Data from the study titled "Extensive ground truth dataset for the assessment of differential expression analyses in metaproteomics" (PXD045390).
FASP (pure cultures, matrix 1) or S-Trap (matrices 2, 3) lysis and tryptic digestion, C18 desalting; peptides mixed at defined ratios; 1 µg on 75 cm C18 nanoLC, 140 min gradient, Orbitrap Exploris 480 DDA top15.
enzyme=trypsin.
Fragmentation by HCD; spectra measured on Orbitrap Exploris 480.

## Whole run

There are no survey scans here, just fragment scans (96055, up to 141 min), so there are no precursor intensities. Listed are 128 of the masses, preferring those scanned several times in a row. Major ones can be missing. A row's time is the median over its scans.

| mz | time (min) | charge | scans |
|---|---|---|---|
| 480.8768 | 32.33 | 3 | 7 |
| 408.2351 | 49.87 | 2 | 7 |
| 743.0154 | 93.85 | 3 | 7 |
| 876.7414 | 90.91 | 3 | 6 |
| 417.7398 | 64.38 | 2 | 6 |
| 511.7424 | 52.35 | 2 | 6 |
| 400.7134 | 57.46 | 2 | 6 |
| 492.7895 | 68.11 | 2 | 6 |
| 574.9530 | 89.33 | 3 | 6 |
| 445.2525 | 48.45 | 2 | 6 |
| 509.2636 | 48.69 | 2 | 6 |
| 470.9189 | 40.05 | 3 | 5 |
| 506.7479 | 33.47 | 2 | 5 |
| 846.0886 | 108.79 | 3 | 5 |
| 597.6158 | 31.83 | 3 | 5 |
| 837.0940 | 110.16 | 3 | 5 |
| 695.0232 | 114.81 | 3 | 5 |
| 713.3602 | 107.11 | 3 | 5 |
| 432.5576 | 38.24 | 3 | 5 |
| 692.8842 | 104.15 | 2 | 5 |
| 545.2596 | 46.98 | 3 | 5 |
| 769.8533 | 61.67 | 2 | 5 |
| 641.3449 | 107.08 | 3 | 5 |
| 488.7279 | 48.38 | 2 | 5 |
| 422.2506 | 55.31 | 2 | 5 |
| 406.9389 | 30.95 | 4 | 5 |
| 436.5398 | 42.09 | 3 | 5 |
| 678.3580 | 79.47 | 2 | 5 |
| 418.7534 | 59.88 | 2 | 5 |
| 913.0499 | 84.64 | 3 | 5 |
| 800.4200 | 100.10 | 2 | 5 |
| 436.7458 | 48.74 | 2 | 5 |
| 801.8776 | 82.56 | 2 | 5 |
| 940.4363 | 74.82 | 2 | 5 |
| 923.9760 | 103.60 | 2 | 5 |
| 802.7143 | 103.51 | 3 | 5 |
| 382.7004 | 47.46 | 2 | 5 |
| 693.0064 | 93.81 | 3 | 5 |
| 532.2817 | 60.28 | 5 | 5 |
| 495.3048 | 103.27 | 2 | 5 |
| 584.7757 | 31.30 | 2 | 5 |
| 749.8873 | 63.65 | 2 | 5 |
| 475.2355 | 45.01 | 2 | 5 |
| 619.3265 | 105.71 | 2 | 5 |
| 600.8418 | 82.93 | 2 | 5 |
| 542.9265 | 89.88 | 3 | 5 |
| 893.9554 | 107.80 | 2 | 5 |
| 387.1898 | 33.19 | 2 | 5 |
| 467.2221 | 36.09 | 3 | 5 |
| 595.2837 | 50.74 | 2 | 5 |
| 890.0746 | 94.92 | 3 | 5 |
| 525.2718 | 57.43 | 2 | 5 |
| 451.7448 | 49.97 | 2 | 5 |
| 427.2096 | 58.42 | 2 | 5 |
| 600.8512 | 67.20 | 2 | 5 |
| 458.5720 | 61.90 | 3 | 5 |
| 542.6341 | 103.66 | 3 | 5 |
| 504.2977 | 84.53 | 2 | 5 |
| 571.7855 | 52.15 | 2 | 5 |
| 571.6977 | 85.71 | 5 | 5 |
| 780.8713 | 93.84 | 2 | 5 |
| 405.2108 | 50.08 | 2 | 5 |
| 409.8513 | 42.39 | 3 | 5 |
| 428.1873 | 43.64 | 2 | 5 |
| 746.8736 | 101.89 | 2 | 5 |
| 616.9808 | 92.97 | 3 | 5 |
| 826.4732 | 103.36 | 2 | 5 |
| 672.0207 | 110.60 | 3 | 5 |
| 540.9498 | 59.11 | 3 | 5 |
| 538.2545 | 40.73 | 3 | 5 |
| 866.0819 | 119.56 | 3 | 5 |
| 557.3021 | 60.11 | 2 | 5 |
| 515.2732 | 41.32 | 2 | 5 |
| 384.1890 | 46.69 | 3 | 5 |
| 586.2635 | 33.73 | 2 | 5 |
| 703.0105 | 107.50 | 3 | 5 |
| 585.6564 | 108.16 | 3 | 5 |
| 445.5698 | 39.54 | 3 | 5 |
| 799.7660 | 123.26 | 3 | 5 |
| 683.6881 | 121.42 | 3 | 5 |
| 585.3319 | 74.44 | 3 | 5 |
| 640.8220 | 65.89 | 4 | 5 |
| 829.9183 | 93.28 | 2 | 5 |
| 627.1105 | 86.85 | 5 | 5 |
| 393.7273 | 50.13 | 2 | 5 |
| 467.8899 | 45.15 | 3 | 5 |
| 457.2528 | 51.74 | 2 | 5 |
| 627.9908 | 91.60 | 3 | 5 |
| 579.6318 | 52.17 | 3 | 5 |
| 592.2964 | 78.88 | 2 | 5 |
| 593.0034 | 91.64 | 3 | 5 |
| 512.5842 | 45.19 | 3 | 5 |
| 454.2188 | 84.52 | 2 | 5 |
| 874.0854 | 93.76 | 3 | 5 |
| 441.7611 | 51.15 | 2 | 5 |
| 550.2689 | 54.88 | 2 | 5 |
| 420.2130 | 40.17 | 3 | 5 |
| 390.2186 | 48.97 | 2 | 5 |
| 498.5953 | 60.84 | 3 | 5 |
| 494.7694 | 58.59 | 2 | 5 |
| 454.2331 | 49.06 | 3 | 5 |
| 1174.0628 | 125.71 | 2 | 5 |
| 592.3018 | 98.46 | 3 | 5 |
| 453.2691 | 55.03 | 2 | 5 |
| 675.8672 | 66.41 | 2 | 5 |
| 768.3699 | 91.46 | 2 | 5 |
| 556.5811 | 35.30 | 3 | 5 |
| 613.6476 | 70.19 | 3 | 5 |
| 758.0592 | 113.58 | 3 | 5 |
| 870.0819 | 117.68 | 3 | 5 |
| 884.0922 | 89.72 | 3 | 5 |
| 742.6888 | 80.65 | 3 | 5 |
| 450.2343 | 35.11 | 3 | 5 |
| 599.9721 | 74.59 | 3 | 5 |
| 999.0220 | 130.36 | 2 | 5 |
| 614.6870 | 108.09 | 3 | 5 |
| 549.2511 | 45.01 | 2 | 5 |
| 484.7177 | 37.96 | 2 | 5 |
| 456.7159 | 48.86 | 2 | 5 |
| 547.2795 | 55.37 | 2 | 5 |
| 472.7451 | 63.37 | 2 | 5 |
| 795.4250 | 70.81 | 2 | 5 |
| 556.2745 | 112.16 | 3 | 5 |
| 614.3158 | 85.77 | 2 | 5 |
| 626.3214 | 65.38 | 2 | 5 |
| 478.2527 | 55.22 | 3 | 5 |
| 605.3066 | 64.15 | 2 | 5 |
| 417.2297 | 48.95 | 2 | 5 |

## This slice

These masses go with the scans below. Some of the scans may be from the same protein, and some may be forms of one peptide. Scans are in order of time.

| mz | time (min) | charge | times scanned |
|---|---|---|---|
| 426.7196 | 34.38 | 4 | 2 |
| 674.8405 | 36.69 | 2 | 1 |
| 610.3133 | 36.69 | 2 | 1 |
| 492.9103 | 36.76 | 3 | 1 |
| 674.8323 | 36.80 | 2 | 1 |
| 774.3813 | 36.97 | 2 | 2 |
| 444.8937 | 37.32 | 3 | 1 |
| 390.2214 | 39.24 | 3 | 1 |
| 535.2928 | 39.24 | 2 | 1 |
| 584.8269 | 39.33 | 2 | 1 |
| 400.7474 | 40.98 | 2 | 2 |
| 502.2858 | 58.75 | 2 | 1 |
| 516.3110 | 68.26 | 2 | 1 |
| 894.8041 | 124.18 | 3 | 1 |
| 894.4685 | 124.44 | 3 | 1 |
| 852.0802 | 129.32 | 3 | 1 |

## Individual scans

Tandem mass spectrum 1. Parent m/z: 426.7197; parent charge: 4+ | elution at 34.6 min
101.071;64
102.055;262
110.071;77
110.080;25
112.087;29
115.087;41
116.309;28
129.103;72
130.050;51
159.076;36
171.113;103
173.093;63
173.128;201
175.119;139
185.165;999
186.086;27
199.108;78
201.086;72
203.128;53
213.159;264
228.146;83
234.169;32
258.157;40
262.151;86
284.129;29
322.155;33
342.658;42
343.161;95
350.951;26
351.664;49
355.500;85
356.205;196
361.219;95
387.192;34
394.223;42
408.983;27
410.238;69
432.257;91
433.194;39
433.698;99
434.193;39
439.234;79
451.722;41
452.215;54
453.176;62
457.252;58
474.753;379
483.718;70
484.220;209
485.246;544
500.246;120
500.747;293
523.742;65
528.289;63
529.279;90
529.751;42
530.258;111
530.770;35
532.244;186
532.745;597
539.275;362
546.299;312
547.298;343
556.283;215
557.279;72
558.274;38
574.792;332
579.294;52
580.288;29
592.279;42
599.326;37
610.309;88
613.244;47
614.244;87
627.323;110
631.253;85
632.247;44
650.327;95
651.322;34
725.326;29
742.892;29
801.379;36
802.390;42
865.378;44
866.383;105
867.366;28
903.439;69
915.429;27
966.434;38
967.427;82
What it could be:
#1 RAQEAAEAARPYSQR | 99%
Peaks accounted for: 101.071 immonium Q | 102.055 immonium E | 112.087 immonium R-NH3 | 175.119 y1+ | 228.146 b2+ | 343.161 int(AAEA) | 356.205 b3+ | 439.234 y7++ | 457.252 a4+ | 474.753 y8++ | 485.246 b4+ | 528.289 a5+ | 539.275 y9++ | 556.283 b5+ | 574.792 y10++ | 599.326 a6+ | 610.309 y11++ | 627.323 b6+ | 650.327 y5+
Probable co-eluting peptide: TGHSM(ox)TVNAVSR [z=3] - 159.076 b2+ | 262.151 y2+ | 361.219 y3+ | 432.257 y4+ | 546.299 y5+ | 631.253 b6+

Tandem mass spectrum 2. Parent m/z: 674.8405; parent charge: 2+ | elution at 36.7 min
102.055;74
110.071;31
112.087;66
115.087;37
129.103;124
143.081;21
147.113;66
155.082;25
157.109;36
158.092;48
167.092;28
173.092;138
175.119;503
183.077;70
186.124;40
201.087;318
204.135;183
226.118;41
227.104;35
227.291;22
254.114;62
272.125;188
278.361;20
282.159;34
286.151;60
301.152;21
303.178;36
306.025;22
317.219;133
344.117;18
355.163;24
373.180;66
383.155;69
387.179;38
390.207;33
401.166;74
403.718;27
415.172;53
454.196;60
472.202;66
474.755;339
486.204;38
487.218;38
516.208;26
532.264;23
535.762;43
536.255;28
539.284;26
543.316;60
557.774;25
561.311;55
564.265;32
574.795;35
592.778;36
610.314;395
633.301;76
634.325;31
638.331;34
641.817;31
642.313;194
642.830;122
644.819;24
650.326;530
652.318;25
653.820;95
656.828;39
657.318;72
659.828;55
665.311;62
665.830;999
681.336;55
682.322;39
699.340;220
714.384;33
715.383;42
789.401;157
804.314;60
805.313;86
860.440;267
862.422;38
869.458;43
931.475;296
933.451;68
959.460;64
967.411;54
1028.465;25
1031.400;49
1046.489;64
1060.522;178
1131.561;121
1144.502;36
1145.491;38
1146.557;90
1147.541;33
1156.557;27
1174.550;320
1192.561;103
Relative to scan 1, the neutral mass is about 355.18 Da lighter. Shared peaks include that scan's y1+, y5+, y8++, y10++ and y11++.
What it could be:
#1 EAAEAARPYSQR | 90%
Peaks accounted for: 102.055 a1+ | 112.087 immonium R-NH3 | 115.087 int(AA-CO) | 143.081 int(AA) | 157.109 y1-H2O+ | 158.092 y1-NH3+ | 173.092 a2+ | 175.119 y1+ | 183.077 b2-H2O+ | 201.087 b2+ | 254.114 b3-H2O+ | 272.125 b3+ | 286.151 y2-NH3+ | 303.178 y2+ | 373.180 y3-NH3+ | 383.155 b4-H2O+ | 390.207 y3+ | 401.166 b4+ | 403.718 y6++ | 454.196 b5-H2O+ | 472.202 b5+ | 474.755 y8++ | 574.795 y10++ | 610.314 y11++ | 633.301 y5-NH3+ | 650.326 y5+ | 665.830 precursor-H2O++ | 681.336 b7-H2O+ | 682.322 b7-NH3+ | 699.340 b7+ | 789.401 y6-NH3+ | 860.440 y7-NH3+ | 931.475 y8-NH3+ | 959.460 b9+ | 1046.489 b10+ | 1060.522 y9-NH3+ | 1131.561 y10-NH3+ | 1146.557 a11+ | 1174.550 b11+

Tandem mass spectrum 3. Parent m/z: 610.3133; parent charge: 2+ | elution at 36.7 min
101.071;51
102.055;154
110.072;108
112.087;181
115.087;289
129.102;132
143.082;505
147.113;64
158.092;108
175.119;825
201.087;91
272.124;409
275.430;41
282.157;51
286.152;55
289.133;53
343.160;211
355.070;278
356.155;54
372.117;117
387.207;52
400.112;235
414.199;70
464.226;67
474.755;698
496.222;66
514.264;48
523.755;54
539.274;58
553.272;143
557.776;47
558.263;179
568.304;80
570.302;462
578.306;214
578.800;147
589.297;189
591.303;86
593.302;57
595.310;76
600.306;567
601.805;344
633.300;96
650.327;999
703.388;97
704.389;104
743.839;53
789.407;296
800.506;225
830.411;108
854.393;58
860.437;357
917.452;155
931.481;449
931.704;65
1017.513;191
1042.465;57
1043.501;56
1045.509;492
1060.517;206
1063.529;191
Against scan 2, the neutral mass is about 129.05 Da lighter. Shared peaks include that scan's y1+, y5+ and y8++. Moved by the same mass: that scan's b9+ to 830.411 (b8+ here), b10+ to 917.452 (b9+ here), b11+ to 1045.509 (b10+ here).
What it could be:
#1 AAEAARPYSQR | 99%
Peaks accounted for: 101.071 immonium Q | 102.055 immonium E | 112.087 immonium R-NH3 | 115.087 a2+ | 143.082 b2+ | 158.092 y1-NH3+ | 175.119 y1+ | 201.087 int(AE) | 272.124 b3+ | 286.152 y2-NH3+ | 343.160 b4+ | 414.199 b5+ | 474.755 y8++ | 539.274 y9++ | 553.272 y4+ | 570.302 b6+ | 601.805 precursor-NH3++ | 633.300 y5-NH3+ | 650.327 y5+ | 789.407 y6-NH3+ | 830.411 b8+ | 860.437 y7-NH3+ | 917.452 b9+ | 931.481 y8-NH3+ | 1017.513 a10+ | 1045.509 b10+ | 1060.517 y9-NH3+

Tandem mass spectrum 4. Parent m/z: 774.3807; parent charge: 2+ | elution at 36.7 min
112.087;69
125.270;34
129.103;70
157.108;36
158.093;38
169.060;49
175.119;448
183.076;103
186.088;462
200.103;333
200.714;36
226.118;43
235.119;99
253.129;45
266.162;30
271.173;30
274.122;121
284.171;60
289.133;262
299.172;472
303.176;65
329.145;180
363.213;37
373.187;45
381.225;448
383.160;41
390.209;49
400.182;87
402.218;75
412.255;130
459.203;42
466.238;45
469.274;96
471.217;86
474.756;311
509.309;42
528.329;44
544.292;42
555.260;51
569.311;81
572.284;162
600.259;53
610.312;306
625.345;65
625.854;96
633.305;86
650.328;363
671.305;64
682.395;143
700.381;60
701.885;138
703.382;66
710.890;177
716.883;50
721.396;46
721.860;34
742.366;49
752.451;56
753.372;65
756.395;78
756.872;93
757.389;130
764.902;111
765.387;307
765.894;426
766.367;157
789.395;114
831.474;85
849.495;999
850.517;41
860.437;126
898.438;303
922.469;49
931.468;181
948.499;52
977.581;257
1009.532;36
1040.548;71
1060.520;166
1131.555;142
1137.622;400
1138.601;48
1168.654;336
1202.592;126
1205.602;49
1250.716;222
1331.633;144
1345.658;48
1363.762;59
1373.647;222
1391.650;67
Compared with scan 1, the neutral mass is about 156.10 Da lighter. Recurring here: that scan's y1+, y5+, y8++ and y11++. Moved by the same mass: that scan's b3+ to 200.103 (b2+ here), b4+ to 329.145 (b3+ here), b5+ to 400.182 (b4+ here), b6+ to 471.217 (b5+ here).
What it could be:
#1 AQEAAEAARPYSQR | 99%
Peaks accounted for: 112.087 immonium R-NH3 | 157.108 y1-H2O+ | 158.093 y1-NH3+ | 175.119 y1+ | 183.076 b2-NH3+ | 200.103 b2+ | 303.176 y2+ | 329.145 b3+ | 373.187 y3-NH3+ | 383.160 b4-NH3+ | 390.209 y3+ | 400.182 b4+ | 466.238 y8-NH3++ | 471.217 b5+ | 474.756 y8++ | 600.259 b6+ | 610.312 y11++ | 633.305 y5-NH3+ | 650.328 y5+ | 671.305 b7+ | 765.387 precursor-H2O++ | 765.894 precursor-H2O++ isotope | 789.395 y6-NH3+ | 860.437 y7-NH3+ | 898.438 b9+ | 931.468 y8-NH3+ | 948.499 y8+ | 1060.520 y9-NH3+ | 1131.555 y10-NH3+ | 1202.592 y11-NH3+ | 1331.633 y12-NH3+ | 1373.647 b13+
Probable co-eluting peptide: GQILC(cam)KPGSVKPHK [z=2] - 186.088 b2+ | 284.171 y2+ | 299.172 b3+ | 381.225 y3+ | 412.255 b4+ | 572.284 b5+ | 700.381 b6+ | 849.495 y8+ | 1137.622 y10+ | 1168.654 b11+

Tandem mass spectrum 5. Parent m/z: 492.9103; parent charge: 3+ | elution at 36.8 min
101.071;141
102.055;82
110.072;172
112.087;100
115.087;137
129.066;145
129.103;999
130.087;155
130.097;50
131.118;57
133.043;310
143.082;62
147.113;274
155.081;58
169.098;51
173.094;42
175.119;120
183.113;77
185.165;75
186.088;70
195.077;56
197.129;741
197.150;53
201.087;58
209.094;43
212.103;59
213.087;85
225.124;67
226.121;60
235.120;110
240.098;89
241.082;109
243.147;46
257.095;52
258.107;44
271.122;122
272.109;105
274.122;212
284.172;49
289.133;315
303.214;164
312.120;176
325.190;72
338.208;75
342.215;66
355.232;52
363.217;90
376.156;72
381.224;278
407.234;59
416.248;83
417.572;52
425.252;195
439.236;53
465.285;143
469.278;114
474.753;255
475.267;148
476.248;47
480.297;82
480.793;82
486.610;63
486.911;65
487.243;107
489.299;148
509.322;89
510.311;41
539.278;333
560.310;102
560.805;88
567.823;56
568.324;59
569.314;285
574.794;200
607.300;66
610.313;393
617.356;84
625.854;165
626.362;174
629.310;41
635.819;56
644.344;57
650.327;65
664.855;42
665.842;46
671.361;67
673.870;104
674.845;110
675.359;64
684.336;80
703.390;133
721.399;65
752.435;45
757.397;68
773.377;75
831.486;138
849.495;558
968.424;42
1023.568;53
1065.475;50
Against scan 4, the neutral mass is about 71.04 Da lighter. Recurring here: that scan's y1+, y5+, y8++ and y11++. Moved by the same mass: scan 4's b3+ to 258.107 (b2+ here).
What it could be:
#1 QEAAEAARPYSQR | 99%
Peaks accounted for: 101.071 a1+ | 102.055 immonium E | 112.087 immonium R-NH3 | 175.119 y1+ | 240.098 b2-H2O+ | 241.082 b2-NH3+ | 258.107 b2+ | 312.120 b3-NH3+ | 439.236 y7++ | 474.753 y8++ | 486.911 precursor-H2O+++ | 487.243 precursor-H2O+++ isotope | 539.278 y9++ | 574.794 y10++ | 610.313 y11++ | 650.327 y5+

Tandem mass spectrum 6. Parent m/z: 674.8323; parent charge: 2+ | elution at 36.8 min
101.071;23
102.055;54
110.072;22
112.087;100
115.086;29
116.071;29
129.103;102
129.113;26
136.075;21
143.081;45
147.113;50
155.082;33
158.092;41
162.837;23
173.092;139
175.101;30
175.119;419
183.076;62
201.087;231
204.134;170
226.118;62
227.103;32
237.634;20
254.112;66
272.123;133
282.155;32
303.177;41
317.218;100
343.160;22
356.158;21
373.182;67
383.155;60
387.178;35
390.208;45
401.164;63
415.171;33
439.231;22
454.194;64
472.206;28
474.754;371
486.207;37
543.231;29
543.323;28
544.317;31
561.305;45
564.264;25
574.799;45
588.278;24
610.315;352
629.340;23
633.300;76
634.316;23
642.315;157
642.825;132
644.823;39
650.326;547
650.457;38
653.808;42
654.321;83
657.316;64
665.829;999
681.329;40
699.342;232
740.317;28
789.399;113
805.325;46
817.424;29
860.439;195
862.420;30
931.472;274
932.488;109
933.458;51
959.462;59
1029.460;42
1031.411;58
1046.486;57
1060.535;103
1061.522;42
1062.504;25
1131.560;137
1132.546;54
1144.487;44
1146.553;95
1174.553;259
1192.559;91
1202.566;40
Same precursor as scan 2 and at about the same time. The peaks in common include scan 2's b11+, y1+, y2+, y3+, y5+, y8++, y10++ and y11++.
What it could be:
#1 EAAEAARPYSQR | 99%
Peaks accounted for: 101.071 immonium Q | 102.055 a1+ | 112.087 immonium R-NH3 | 115.086 int(AA-CO) | 129.113 immonium R | 136.075 immonium Y | 143.081 int(AA) | 158.092 y1-NH3+ | 173.092 a2+ | 175.119 y1+ | 183.076 b2-H2O+ | 201.087 b2+ | 254.112 b3-H2O+ | 272.123 b3+ | 303.177 y2+ | 343.160 int(AAEA) | 373.182 y3-NH3+ | 383.155 b4-H2O+ | 390.208 y3+ | 401.164 b4+ | 439.231 y7++ | 454.194 b5-H2O+ | 472.206 b5+ | 474.754 y8++ | 543.231 b6+ | 574.799 y10++ | 610.315 y11++ | 633.300 y5-NH3+ | 650.326 y5+ | 665.829 precursor-H2O++ | 681.329 b7-H2O+ | 699.342 b7+ | 789.399 y6-NH3+ | 860.439 y7-NH3+ | 931.472 y8-NH3+ | 959.462 b9+ | 1029.460 b10-NH3+ | 1046.486 b10+ | 1060.535 y9-NH3+ | 1131.560 y10-NH3+ | 1146.553 a11+ | 1174.553 b11+

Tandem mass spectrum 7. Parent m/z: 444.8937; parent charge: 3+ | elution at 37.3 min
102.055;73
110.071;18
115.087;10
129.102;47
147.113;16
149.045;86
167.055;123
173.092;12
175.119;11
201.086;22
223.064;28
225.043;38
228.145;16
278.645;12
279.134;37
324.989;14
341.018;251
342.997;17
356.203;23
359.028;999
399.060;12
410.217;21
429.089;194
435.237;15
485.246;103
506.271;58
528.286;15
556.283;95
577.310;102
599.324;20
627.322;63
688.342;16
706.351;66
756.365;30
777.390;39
Relative to scan 1, the neutral mass is about 371.19 Da lighter. Shared peaks include that scan's b2+, b3+, b4+, b5+ and b6+. Shifted by that mass: that scan's y5+ to 279.134 (y2+ here).
What it could be:
#1 RAQEAAEAARPY | 99%
Peaks accounted for: 102.055 immonium E | 228.145 b2+ | 278.645 b5++ | 279.134 y2+ | 356.203 b3+ | 435.237 y3+ | 485.246 b4+ | 506.271 y4+ | 528.286 a5+ | 556.283 b5+ | 577.310 y5+ | 599.324 a6+ | 627.322 b6+ | 688.342 y6-H2O+ | 706.351 y6+ | 756.365 b7+ | 777.390 y7+

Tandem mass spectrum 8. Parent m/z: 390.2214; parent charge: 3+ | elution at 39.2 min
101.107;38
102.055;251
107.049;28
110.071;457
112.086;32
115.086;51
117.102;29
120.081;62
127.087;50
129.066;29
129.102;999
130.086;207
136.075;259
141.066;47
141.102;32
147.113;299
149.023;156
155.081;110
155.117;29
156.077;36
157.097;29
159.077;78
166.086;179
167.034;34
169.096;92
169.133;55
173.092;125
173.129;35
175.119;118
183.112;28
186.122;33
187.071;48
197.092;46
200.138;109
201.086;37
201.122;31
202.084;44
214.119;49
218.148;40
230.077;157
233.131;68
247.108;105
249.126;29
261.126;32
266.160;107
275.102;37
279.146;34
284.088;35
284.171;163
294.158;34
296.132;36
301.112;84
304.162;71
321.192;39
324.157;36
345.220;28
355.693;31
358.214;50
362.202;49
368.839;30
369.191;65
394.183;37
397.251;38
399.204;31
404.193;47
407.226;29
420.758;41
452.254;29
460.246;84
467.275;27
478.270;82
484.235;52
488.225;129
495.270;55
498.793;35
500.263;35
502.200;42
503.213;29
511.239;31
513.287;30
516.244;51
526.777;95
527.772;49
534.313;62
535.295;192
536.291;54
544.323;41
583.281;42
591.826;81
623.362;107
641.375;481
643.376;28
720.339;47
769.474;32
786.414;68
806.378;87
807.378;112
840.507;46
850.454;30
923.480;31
What it could be:
#1 VNDAKPFIHK | 99%
Peaks accounted for: 101.107 immonium K | 110.071 immonium H | 120.081 immonium F | 129.102 y1-H2O+ | 130.086 y1-NH3+ | 147.113 y1+ | 186.122 a2+ | 197.092 b2-NH3+ | 214.119 b2+ | 266.160 y2-H2O+ | 284.171 y2+ | 301.112 int(NDA) | 304.162 b6-H2O++ | 321.192 y5++ | 358.214 int(PFI) | 397.251 y3+ | 420.758 y7++ | 478.270 y8++ | 495.270 int(PFIH) | 526.777 y9-NH3++ | 535.295 y9++ | 544.323 y4+ | 641.375 y5+ | 769.474 y6+ | 840.507 y7+

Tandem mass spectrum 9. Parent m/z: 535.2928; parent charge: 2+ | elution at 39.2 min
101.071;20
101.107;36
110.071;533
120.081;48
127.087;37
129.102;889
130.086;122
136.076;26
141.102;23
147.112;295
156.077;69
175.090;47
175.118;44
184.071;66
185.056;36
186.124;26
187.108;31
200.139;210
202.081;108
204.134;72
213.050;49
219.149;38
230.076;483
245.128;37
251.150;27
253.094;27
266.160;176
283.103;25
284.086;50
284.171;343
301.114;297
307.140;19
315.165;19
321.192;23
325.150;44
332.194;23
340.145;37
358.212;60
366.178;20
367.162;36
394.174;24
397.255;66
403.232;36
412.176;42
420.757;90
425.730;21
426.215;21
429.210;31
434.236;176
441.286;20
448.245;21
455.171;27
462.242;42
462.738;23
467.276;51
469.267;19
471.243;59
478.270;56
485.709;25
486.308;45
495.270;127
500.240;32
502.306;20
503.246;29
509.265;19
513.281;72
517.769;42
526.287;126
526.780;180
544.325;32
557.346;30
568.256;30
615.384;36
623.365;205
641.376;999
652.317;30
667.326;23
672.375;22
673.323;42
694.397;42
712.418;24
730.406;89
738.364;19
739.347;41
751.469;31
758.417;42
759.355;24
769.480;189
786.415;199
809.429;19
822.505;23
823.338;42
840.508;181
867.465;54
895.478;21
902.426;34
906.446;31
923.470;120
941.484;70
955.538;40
Compared with scan 8, the neutral mass is about 99.07 Da lighter. Shared peaks include scan 8's y3+, y4+, y5+, y5++, y6+, y7+, y7++ and y8++.
What it could be:
#1 NDAKPFIHK | 99%
Peaks accounted for: 101.107 immonium K | 110.071 immonium H | 120.081 immonium F | 129.102 y1-H2O+ | 130.086 y1-NH3+ | 147.112 y1+ | 200.139 int(AK) | 202.081 a2+ | 213.050 b2-NH3+ | 230.076 b2+ | 245.128 int(PF) | 251.150 int(IH) | 266.160 y2-H2O+ | 283.103 b3-H2O+ | 284.086 b3-NH3+ | 284.171 y2+ | 301.114 b3+ | 315.165 int(DAK) | 321.192 y5++ | 358.212 int(PFI) | 397.255 y3+ | 412.176 b4-NH3+ | 420.757 y7++ | 429.210 b4+ | 462.242 b8++ | 469.267 y8-H2O++ | 478.270 y8++ | 486.308 int(KPFI) | 495.270 int(PFIH) | 526.287 precursor-H2O++ | 526.780 precursor-NH3++ | 544.325 y4+ | 641.376 y5+ | 673.323 b6+ | 758.417 a7+ | 769.480 y6+ | 786.415 b7+ | 840.508 y7+ | 895.478 a8+ | 906.446 b8-NH3+ | 923.470 b8+ | 955.538 y8+

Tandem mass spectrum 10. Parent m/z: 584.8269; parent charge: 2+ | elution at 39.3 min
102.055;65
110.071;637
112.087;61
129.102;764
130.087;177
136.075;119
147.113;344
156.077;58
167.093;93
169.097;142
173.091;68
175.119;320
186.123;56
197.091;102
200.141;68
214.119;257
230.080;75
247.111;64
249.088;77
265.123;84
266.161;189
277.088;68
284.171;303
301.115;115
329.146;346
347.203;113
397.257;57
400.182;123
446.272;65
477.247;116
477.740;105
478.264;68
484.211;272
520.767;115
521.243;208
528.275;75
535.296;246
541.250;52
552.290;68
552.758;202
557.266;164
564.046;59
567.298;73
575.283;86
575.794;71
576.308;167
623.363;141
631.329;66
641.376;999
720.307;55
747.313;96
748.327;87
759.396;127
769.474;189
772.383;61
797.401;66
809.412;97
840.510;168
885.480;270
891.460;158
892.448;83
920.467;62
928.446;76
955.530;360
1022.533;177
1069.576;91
The same neutral mass as scan 8, in a different charge state and at about the same time. Shared peaks include that scan's y1+, y2+, y3+, y5+, y6+, y7+, y8++ and y9++.
What it could be:
#1 VNDAKPFIHK | 99%
Peaks accounted for: 110.071 immonium H | 129.102 y1-H2O+ | 130.087 y1-NH3+ | 147.113 y1+ | 186.123 a2+ | 197.091 b2-NH3+ | 200.141 int(AK) | 214.119 b2+ | 266.161 y2-H2O+ | 284.171 y2+ | 301.115 int(NDA) | 329.146 b3+ | 397.257 y3+ | 400.182 b4+ | 478.264 y8++ | 528.275 b5+ | 535.296 y9++ | 576.308 precursor-NH3++ | 641.376 y5+ | 769.474 y6+ | 840.510 y7+ | 885.480 b8+ | 955.530 y8+ | 1022.533 b9+ | 1069.576 y9+

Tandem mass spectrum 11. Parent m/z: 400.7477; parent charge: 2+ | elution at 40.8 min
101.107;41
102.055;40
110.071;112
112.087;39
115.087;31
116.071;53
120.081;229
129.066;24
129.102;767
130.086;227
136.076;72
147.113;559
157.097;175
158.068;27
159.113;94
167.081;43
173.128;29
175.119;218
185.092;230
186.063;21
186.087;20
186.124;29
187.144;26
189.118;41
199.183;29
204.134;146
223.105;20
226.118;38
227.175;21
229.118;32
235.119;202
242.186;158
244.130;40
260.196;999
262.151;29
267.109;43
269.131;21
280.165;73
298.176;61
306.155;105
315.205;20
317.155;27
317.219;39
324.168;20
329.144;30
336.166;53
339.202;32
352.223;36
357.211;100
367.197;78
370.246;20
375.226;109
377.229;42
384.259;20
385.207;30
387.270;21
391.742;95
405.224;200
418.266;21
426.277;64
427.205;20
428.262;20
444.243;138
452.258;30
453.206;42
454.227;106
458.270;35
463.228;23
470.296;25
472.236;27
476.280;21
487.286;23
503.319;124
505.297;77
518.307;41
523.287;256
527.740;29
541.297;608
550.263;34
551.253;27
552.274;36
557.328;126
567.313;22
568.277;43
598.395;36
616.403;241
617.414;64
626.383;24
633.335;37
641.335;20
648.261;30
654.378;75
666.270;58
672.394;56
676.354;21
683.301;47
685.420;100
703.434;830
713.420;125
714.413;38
What it could be:
#1 PSLKDLK | 95%
Peaks accounted for: 101.107 immonium K | 129.102 y1-H2O+ | 130.086 y1-NH3+ | 147.113 y1+ | 157.097 a2+ | 167.081 b2-H2O+ | 185.092 b2+ | 229.118 int(DL) | 242.186 y2-H2O+ | 244.130 int(KD) | 260.196 y2+ | 262.151 b5-H2O++ | 280.165 b3-H2O+ | 298.176 b3+ | 352.223 y6++ | 357.211 y3-H2O+ | 375.226 y3+ | 391.742 precursor-H2O++ | 444.243 int(SLKD) | 470.296 int(LKDL) | 503.319 y4+ | 523.287 b5-H2O+ | 541.297 b5+ | 598.395 y5-H2O+ | 616.403 y5+ | 626.383 a6+ | 654.378 b6+ | 685.420 y6-H2O+ | 703.434 y6+

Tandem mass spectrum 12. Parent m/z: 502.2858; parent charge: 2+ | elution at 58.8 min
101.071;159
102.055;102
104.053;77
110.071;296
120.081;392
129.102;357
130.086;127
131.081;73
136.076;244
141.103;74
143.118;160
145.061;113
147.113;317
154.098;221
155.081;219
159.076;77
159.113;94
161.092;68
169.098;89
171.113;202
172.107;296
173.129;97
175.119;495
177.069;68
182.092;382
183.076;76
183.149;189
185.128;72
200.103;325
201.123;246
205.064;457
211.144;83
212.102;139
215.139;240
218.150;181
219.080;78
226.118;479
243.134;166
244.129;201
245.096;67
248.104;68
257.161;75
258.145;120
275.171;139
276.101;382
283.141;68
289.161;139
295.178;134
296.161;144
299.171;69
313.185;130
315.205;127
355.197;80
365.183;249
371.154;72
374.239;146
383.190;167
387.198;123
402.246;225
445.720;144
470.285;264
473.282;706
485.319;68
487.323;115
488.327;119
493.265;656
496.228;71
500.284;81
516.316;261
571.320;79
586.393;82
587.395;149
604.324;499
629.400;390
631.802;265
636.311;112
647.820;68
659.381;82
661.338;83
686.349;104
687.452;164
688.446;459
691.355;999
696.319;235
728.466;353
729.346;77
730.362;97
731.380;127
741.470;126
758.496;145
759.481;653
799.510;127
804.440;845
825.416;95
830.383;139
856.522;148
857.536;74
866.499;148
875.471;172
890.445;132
What it could be:
#1 M(ox)GAVLANIAK | 99%
Peaks accounted for: 104.053 immonium M | 129.102 y1-H2O+ | 130.086 y1-NH3+ | 147.113 y1+ | 177.069 a2+ | 201.123 y2-NH3+ | 205.064 b2+ | 212.102 b3-CH4SO+ | 218.150 y2+ | 248.104 a3+ | 276.101 b3+ | 315.205 y6++ | 470.285 precursor-CH4SO++ | 516.316 y5+ | 629.400 y6+ | 728.466 y7+ | 799.510 y8+ | 856.522 y9+
Probable co-eluting peptide: QALSMAINR [z=2] - 175.119 y1+ | 200.103 b2+ | 289.161 y2+ | 313.185 b3+ | 402.246 y3+ | 473.282 y4+ | 604.324 y5+ | 691.355 y6+ | 804.440 y7+ | 875.471 y8+

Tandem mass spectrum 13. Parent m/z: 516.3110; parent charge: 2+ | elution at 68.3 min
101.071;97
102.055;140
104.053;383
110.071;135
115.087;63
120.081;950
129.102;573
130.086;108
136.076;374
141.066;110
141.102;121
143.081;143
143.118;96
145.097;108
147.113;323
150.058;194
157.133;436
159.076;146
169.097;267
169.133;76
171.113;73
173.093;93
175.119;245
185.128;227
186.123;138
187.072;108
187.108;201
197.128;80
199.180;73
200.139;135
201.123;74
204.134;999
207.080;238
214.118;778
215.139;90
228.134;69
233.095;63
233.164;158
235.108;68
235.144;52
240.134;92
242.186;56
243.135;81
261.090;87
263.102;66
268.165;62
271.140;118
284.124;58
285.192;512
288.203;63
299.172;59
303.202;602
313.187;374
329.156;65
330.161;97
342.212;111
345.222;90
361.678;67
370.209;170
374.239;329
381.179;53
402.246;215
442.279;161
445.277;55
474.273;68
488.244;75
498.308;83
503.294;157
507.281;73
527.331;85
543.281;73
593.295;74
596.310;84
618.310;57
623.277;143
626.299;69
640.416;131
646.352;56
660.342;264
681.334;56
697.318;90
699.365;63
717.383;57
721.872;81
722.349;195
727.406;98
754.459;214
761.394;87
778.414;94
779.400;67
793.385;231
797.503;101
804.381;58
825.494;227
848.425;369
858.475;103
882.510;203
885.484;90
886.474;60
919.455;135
What it could be: unidentified
A peptide near this m/z would explain some peaks: RAVTVLGGAGM [z=2] - 150.058 y1+ | 207.080 y2+ | 527.331 b5+ | 640.416 b6+ | 754.459 b8+ | 825.494 b9+ | 882.510 b10+

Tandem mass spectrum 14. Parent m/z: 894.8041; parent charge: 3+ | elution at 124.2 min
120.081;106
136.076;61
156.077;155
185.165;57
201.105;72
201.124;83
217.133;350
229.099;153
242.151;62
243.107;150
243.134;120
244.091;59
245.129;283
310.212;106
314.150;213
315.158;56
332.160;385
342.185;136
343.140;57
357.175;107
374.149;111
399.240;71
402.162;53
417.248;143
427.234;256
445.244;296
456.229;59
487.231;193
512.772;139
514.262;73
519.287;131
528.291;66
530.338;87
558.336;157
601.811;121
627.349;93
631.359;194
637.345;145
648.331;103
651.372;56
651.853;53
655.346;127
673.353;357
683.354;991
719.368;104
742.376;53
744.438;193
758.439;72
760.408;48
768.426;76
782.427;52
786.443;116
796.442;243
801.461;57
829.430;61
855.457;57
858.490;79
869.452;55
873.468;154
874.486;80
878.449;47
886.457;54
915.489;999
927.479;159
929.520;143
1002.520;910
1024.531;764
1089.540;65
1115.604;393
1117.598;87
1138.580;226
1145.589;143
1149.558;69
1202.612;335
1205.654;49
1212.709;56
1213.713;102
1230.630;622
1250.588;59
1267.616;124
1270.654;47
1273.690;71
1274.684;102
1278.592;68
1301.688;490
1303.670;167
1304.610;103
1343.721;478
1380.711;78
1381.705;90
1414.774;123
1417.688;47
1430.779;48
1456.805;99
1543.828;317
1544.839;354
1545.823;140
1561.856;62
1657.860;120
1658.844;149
What it could be:
#1 LRDFVLGGATDGVLENPMLPVLMSH selected as M+1 | 99%
Peaks accounted for: 120.081 immonium F | 156.077 y1+ | 243.107 y2+ | 310.212 int(LPV) | 342.185 y6++ | 343.140 int(NPM) | 357.175 int(LEN) | 374.149 y3+ | 417.248 int(FVLG) | 456.229 int(NPML) | 487.231 y4+ | 512.772 y9++ | 601.811 b12++ | 631.359 b5+ | 683.354 y6+ | 744.438 b6+ | 796.442 y7+ | 801.461 b7+ | 829.430 b16++ | 858.490 b8+ | 869.452 b17-NH3++ | 927.479 y8+ | 929.520 b9+ | 1024.531 y9+ | 1117.598 a11+ | 1138.580 y10+ | 1145.589 b11+ | 1202.612 b12+ | 1250.588 y11-NH3+ | 1267.616 y11+ | 1273.690 a13+ | 1274.684 a13+ isotope | 1301.688 b13+ | 1380.711 y12+ | 1381.705 y12+ isotope | 1414.774 b14+ | 1543.828 b15+ | 1544.839 b15+ isotope | 1657.860 b16+

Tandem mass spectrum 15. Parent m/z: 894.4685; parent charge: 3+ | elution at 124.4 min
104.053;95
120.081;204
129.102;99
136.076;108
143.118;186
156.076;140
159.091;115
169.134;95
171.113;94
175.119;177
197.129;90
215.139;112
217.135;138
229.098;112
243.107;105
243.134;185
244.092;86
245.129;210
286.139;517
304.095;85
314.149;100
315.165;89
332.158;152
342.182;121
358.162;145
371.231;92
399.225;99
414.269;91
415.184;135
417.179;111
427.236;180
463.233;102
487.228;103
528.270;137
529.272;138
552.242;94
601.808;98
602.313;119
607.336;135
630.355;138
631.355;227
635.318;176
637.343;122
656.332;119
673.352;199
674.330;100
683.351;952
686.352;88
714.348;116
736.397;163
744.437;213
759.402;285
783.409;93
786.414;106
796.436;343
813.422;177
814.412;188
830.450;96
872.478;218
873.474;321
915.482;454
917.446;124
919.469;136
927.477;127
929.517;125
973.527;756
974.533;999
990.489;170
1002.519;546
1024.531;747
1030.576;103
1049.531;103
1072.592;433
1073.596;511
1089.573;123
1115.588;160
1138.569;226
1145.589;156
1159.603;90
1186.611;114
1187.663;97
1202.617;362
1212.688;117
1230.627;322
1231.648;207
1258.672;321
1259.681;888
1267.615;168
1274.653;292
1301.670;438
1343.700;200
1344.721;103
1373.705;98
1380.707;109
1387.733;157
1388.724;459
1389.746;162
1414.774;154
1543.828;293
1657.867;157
What it could be:
#1 LRDFVLGGATDGVLENPMLPVLMSH | 99%
Peaks accounted for: 104.053 immonium M | 120.081 immonium F | 156.076 y1+ | 243.107 y2+ | 342.182 y6++ | 399.225 int(GVLE) | 487.228 y4+ | 601.808 b12++ | 602.313 b12++ isotope | 631.355 b5+ | 683.351 y6+ | 744.437 b6+ | 796.436 y7+ | 927.477 y8+ | 929.517 b9+ | 1024.531 y9+ | 1030.576 b10+ | 1089.573 b21-NH3++ | 1138.569 y10+ | 1145.589 b11+ | 1202.617 b12+ | 1267.615 y11+ | 1301.670 b13+ | 1380.707 y12+ | 1414.774 b14+ | 1543.828 b15+ | 1657.867 b16+
Probable co-eluting peptide: GMDIVANVADEIVAMGGK [z=2] - 304.095 b3+ | 417.179 b4+ | 463.233 y5+ | 990.489 y10+ | 1373.705 y14+

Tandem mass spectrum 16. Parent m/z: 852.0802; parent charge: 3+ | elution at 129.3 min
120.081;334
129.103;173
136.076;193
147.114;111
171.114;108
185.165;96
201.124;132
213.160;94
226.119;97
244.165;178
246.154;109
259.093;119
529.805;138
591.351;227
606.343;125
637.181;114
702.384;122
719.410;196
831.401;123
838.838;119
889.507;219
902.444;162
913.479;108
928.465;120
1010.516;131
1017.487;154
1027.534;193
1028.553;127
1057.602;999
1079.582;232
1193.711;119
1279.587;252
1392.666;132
What it could be: none found

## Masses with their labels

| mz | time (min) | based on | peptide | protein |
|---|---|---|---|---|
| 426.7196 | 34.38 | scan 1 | RAQEAAEAARPYSQR | atpG |
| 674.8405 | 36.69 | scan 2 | EAAEAARPYSQR | atpG |
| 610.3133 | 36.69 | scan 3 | AAEAARPYSQR | atpG |
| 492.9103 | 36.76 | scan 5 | QEAAEAARPYSQR | atpG |
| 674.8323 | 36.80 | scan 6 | EAAEAARPYSQR | atpG |
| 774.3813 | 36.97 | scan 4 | AQEAAEAARPYSQR | atpG |
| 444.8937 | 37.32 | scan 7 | RAQEAAEAARPY | atpG |
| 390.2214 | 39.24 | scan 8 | VNDAKPFIHK | UspA domain-containing protein (Q1MH06) |
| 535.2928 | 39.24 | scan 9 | NDAKPFIHK | UspA domain-containing protein (Q1MH06) |
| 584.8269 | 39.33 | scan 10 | VNDAKPFIHK | UspA domain-containing protein (Q1MH06) |
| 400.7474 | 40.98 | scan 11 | PSLKDLK | atpG |
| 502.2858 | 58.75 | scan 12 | M(ox)GAVLANIAK | atpG |
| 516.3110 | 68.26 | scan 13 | not assigned | - |
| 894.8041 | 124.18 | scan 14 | LRDFVLGGATDGVLENPMLPVLMSH selected as M+1 | UspA domain-containing protein (Q1MH06) |
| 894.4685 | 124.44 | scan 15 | LRDFVLGGATDGVLENPMLPVLMSH | UspA domain-containing protein (Q1MH06) |
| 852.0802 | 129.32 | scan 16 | not assigned | - |

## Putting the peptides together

- Scans 1, 2, 3, 4, 5, 6, 7, 11 and 12: 8 peptides of ATP synthase gamma chain (atpG, Q1MAZ1, Rhizobium johnstonii). These scans cover residues 2-8 and 34-58 of its 294 residues.
- Scans 8, 9, 10, 14 and 15: 3 peptides of UspA domain-containing protein (RL2269, Q1MH06, Rhizobium johnstonii). These scans cover residues 190-199 and 271-295 of its 295 residues.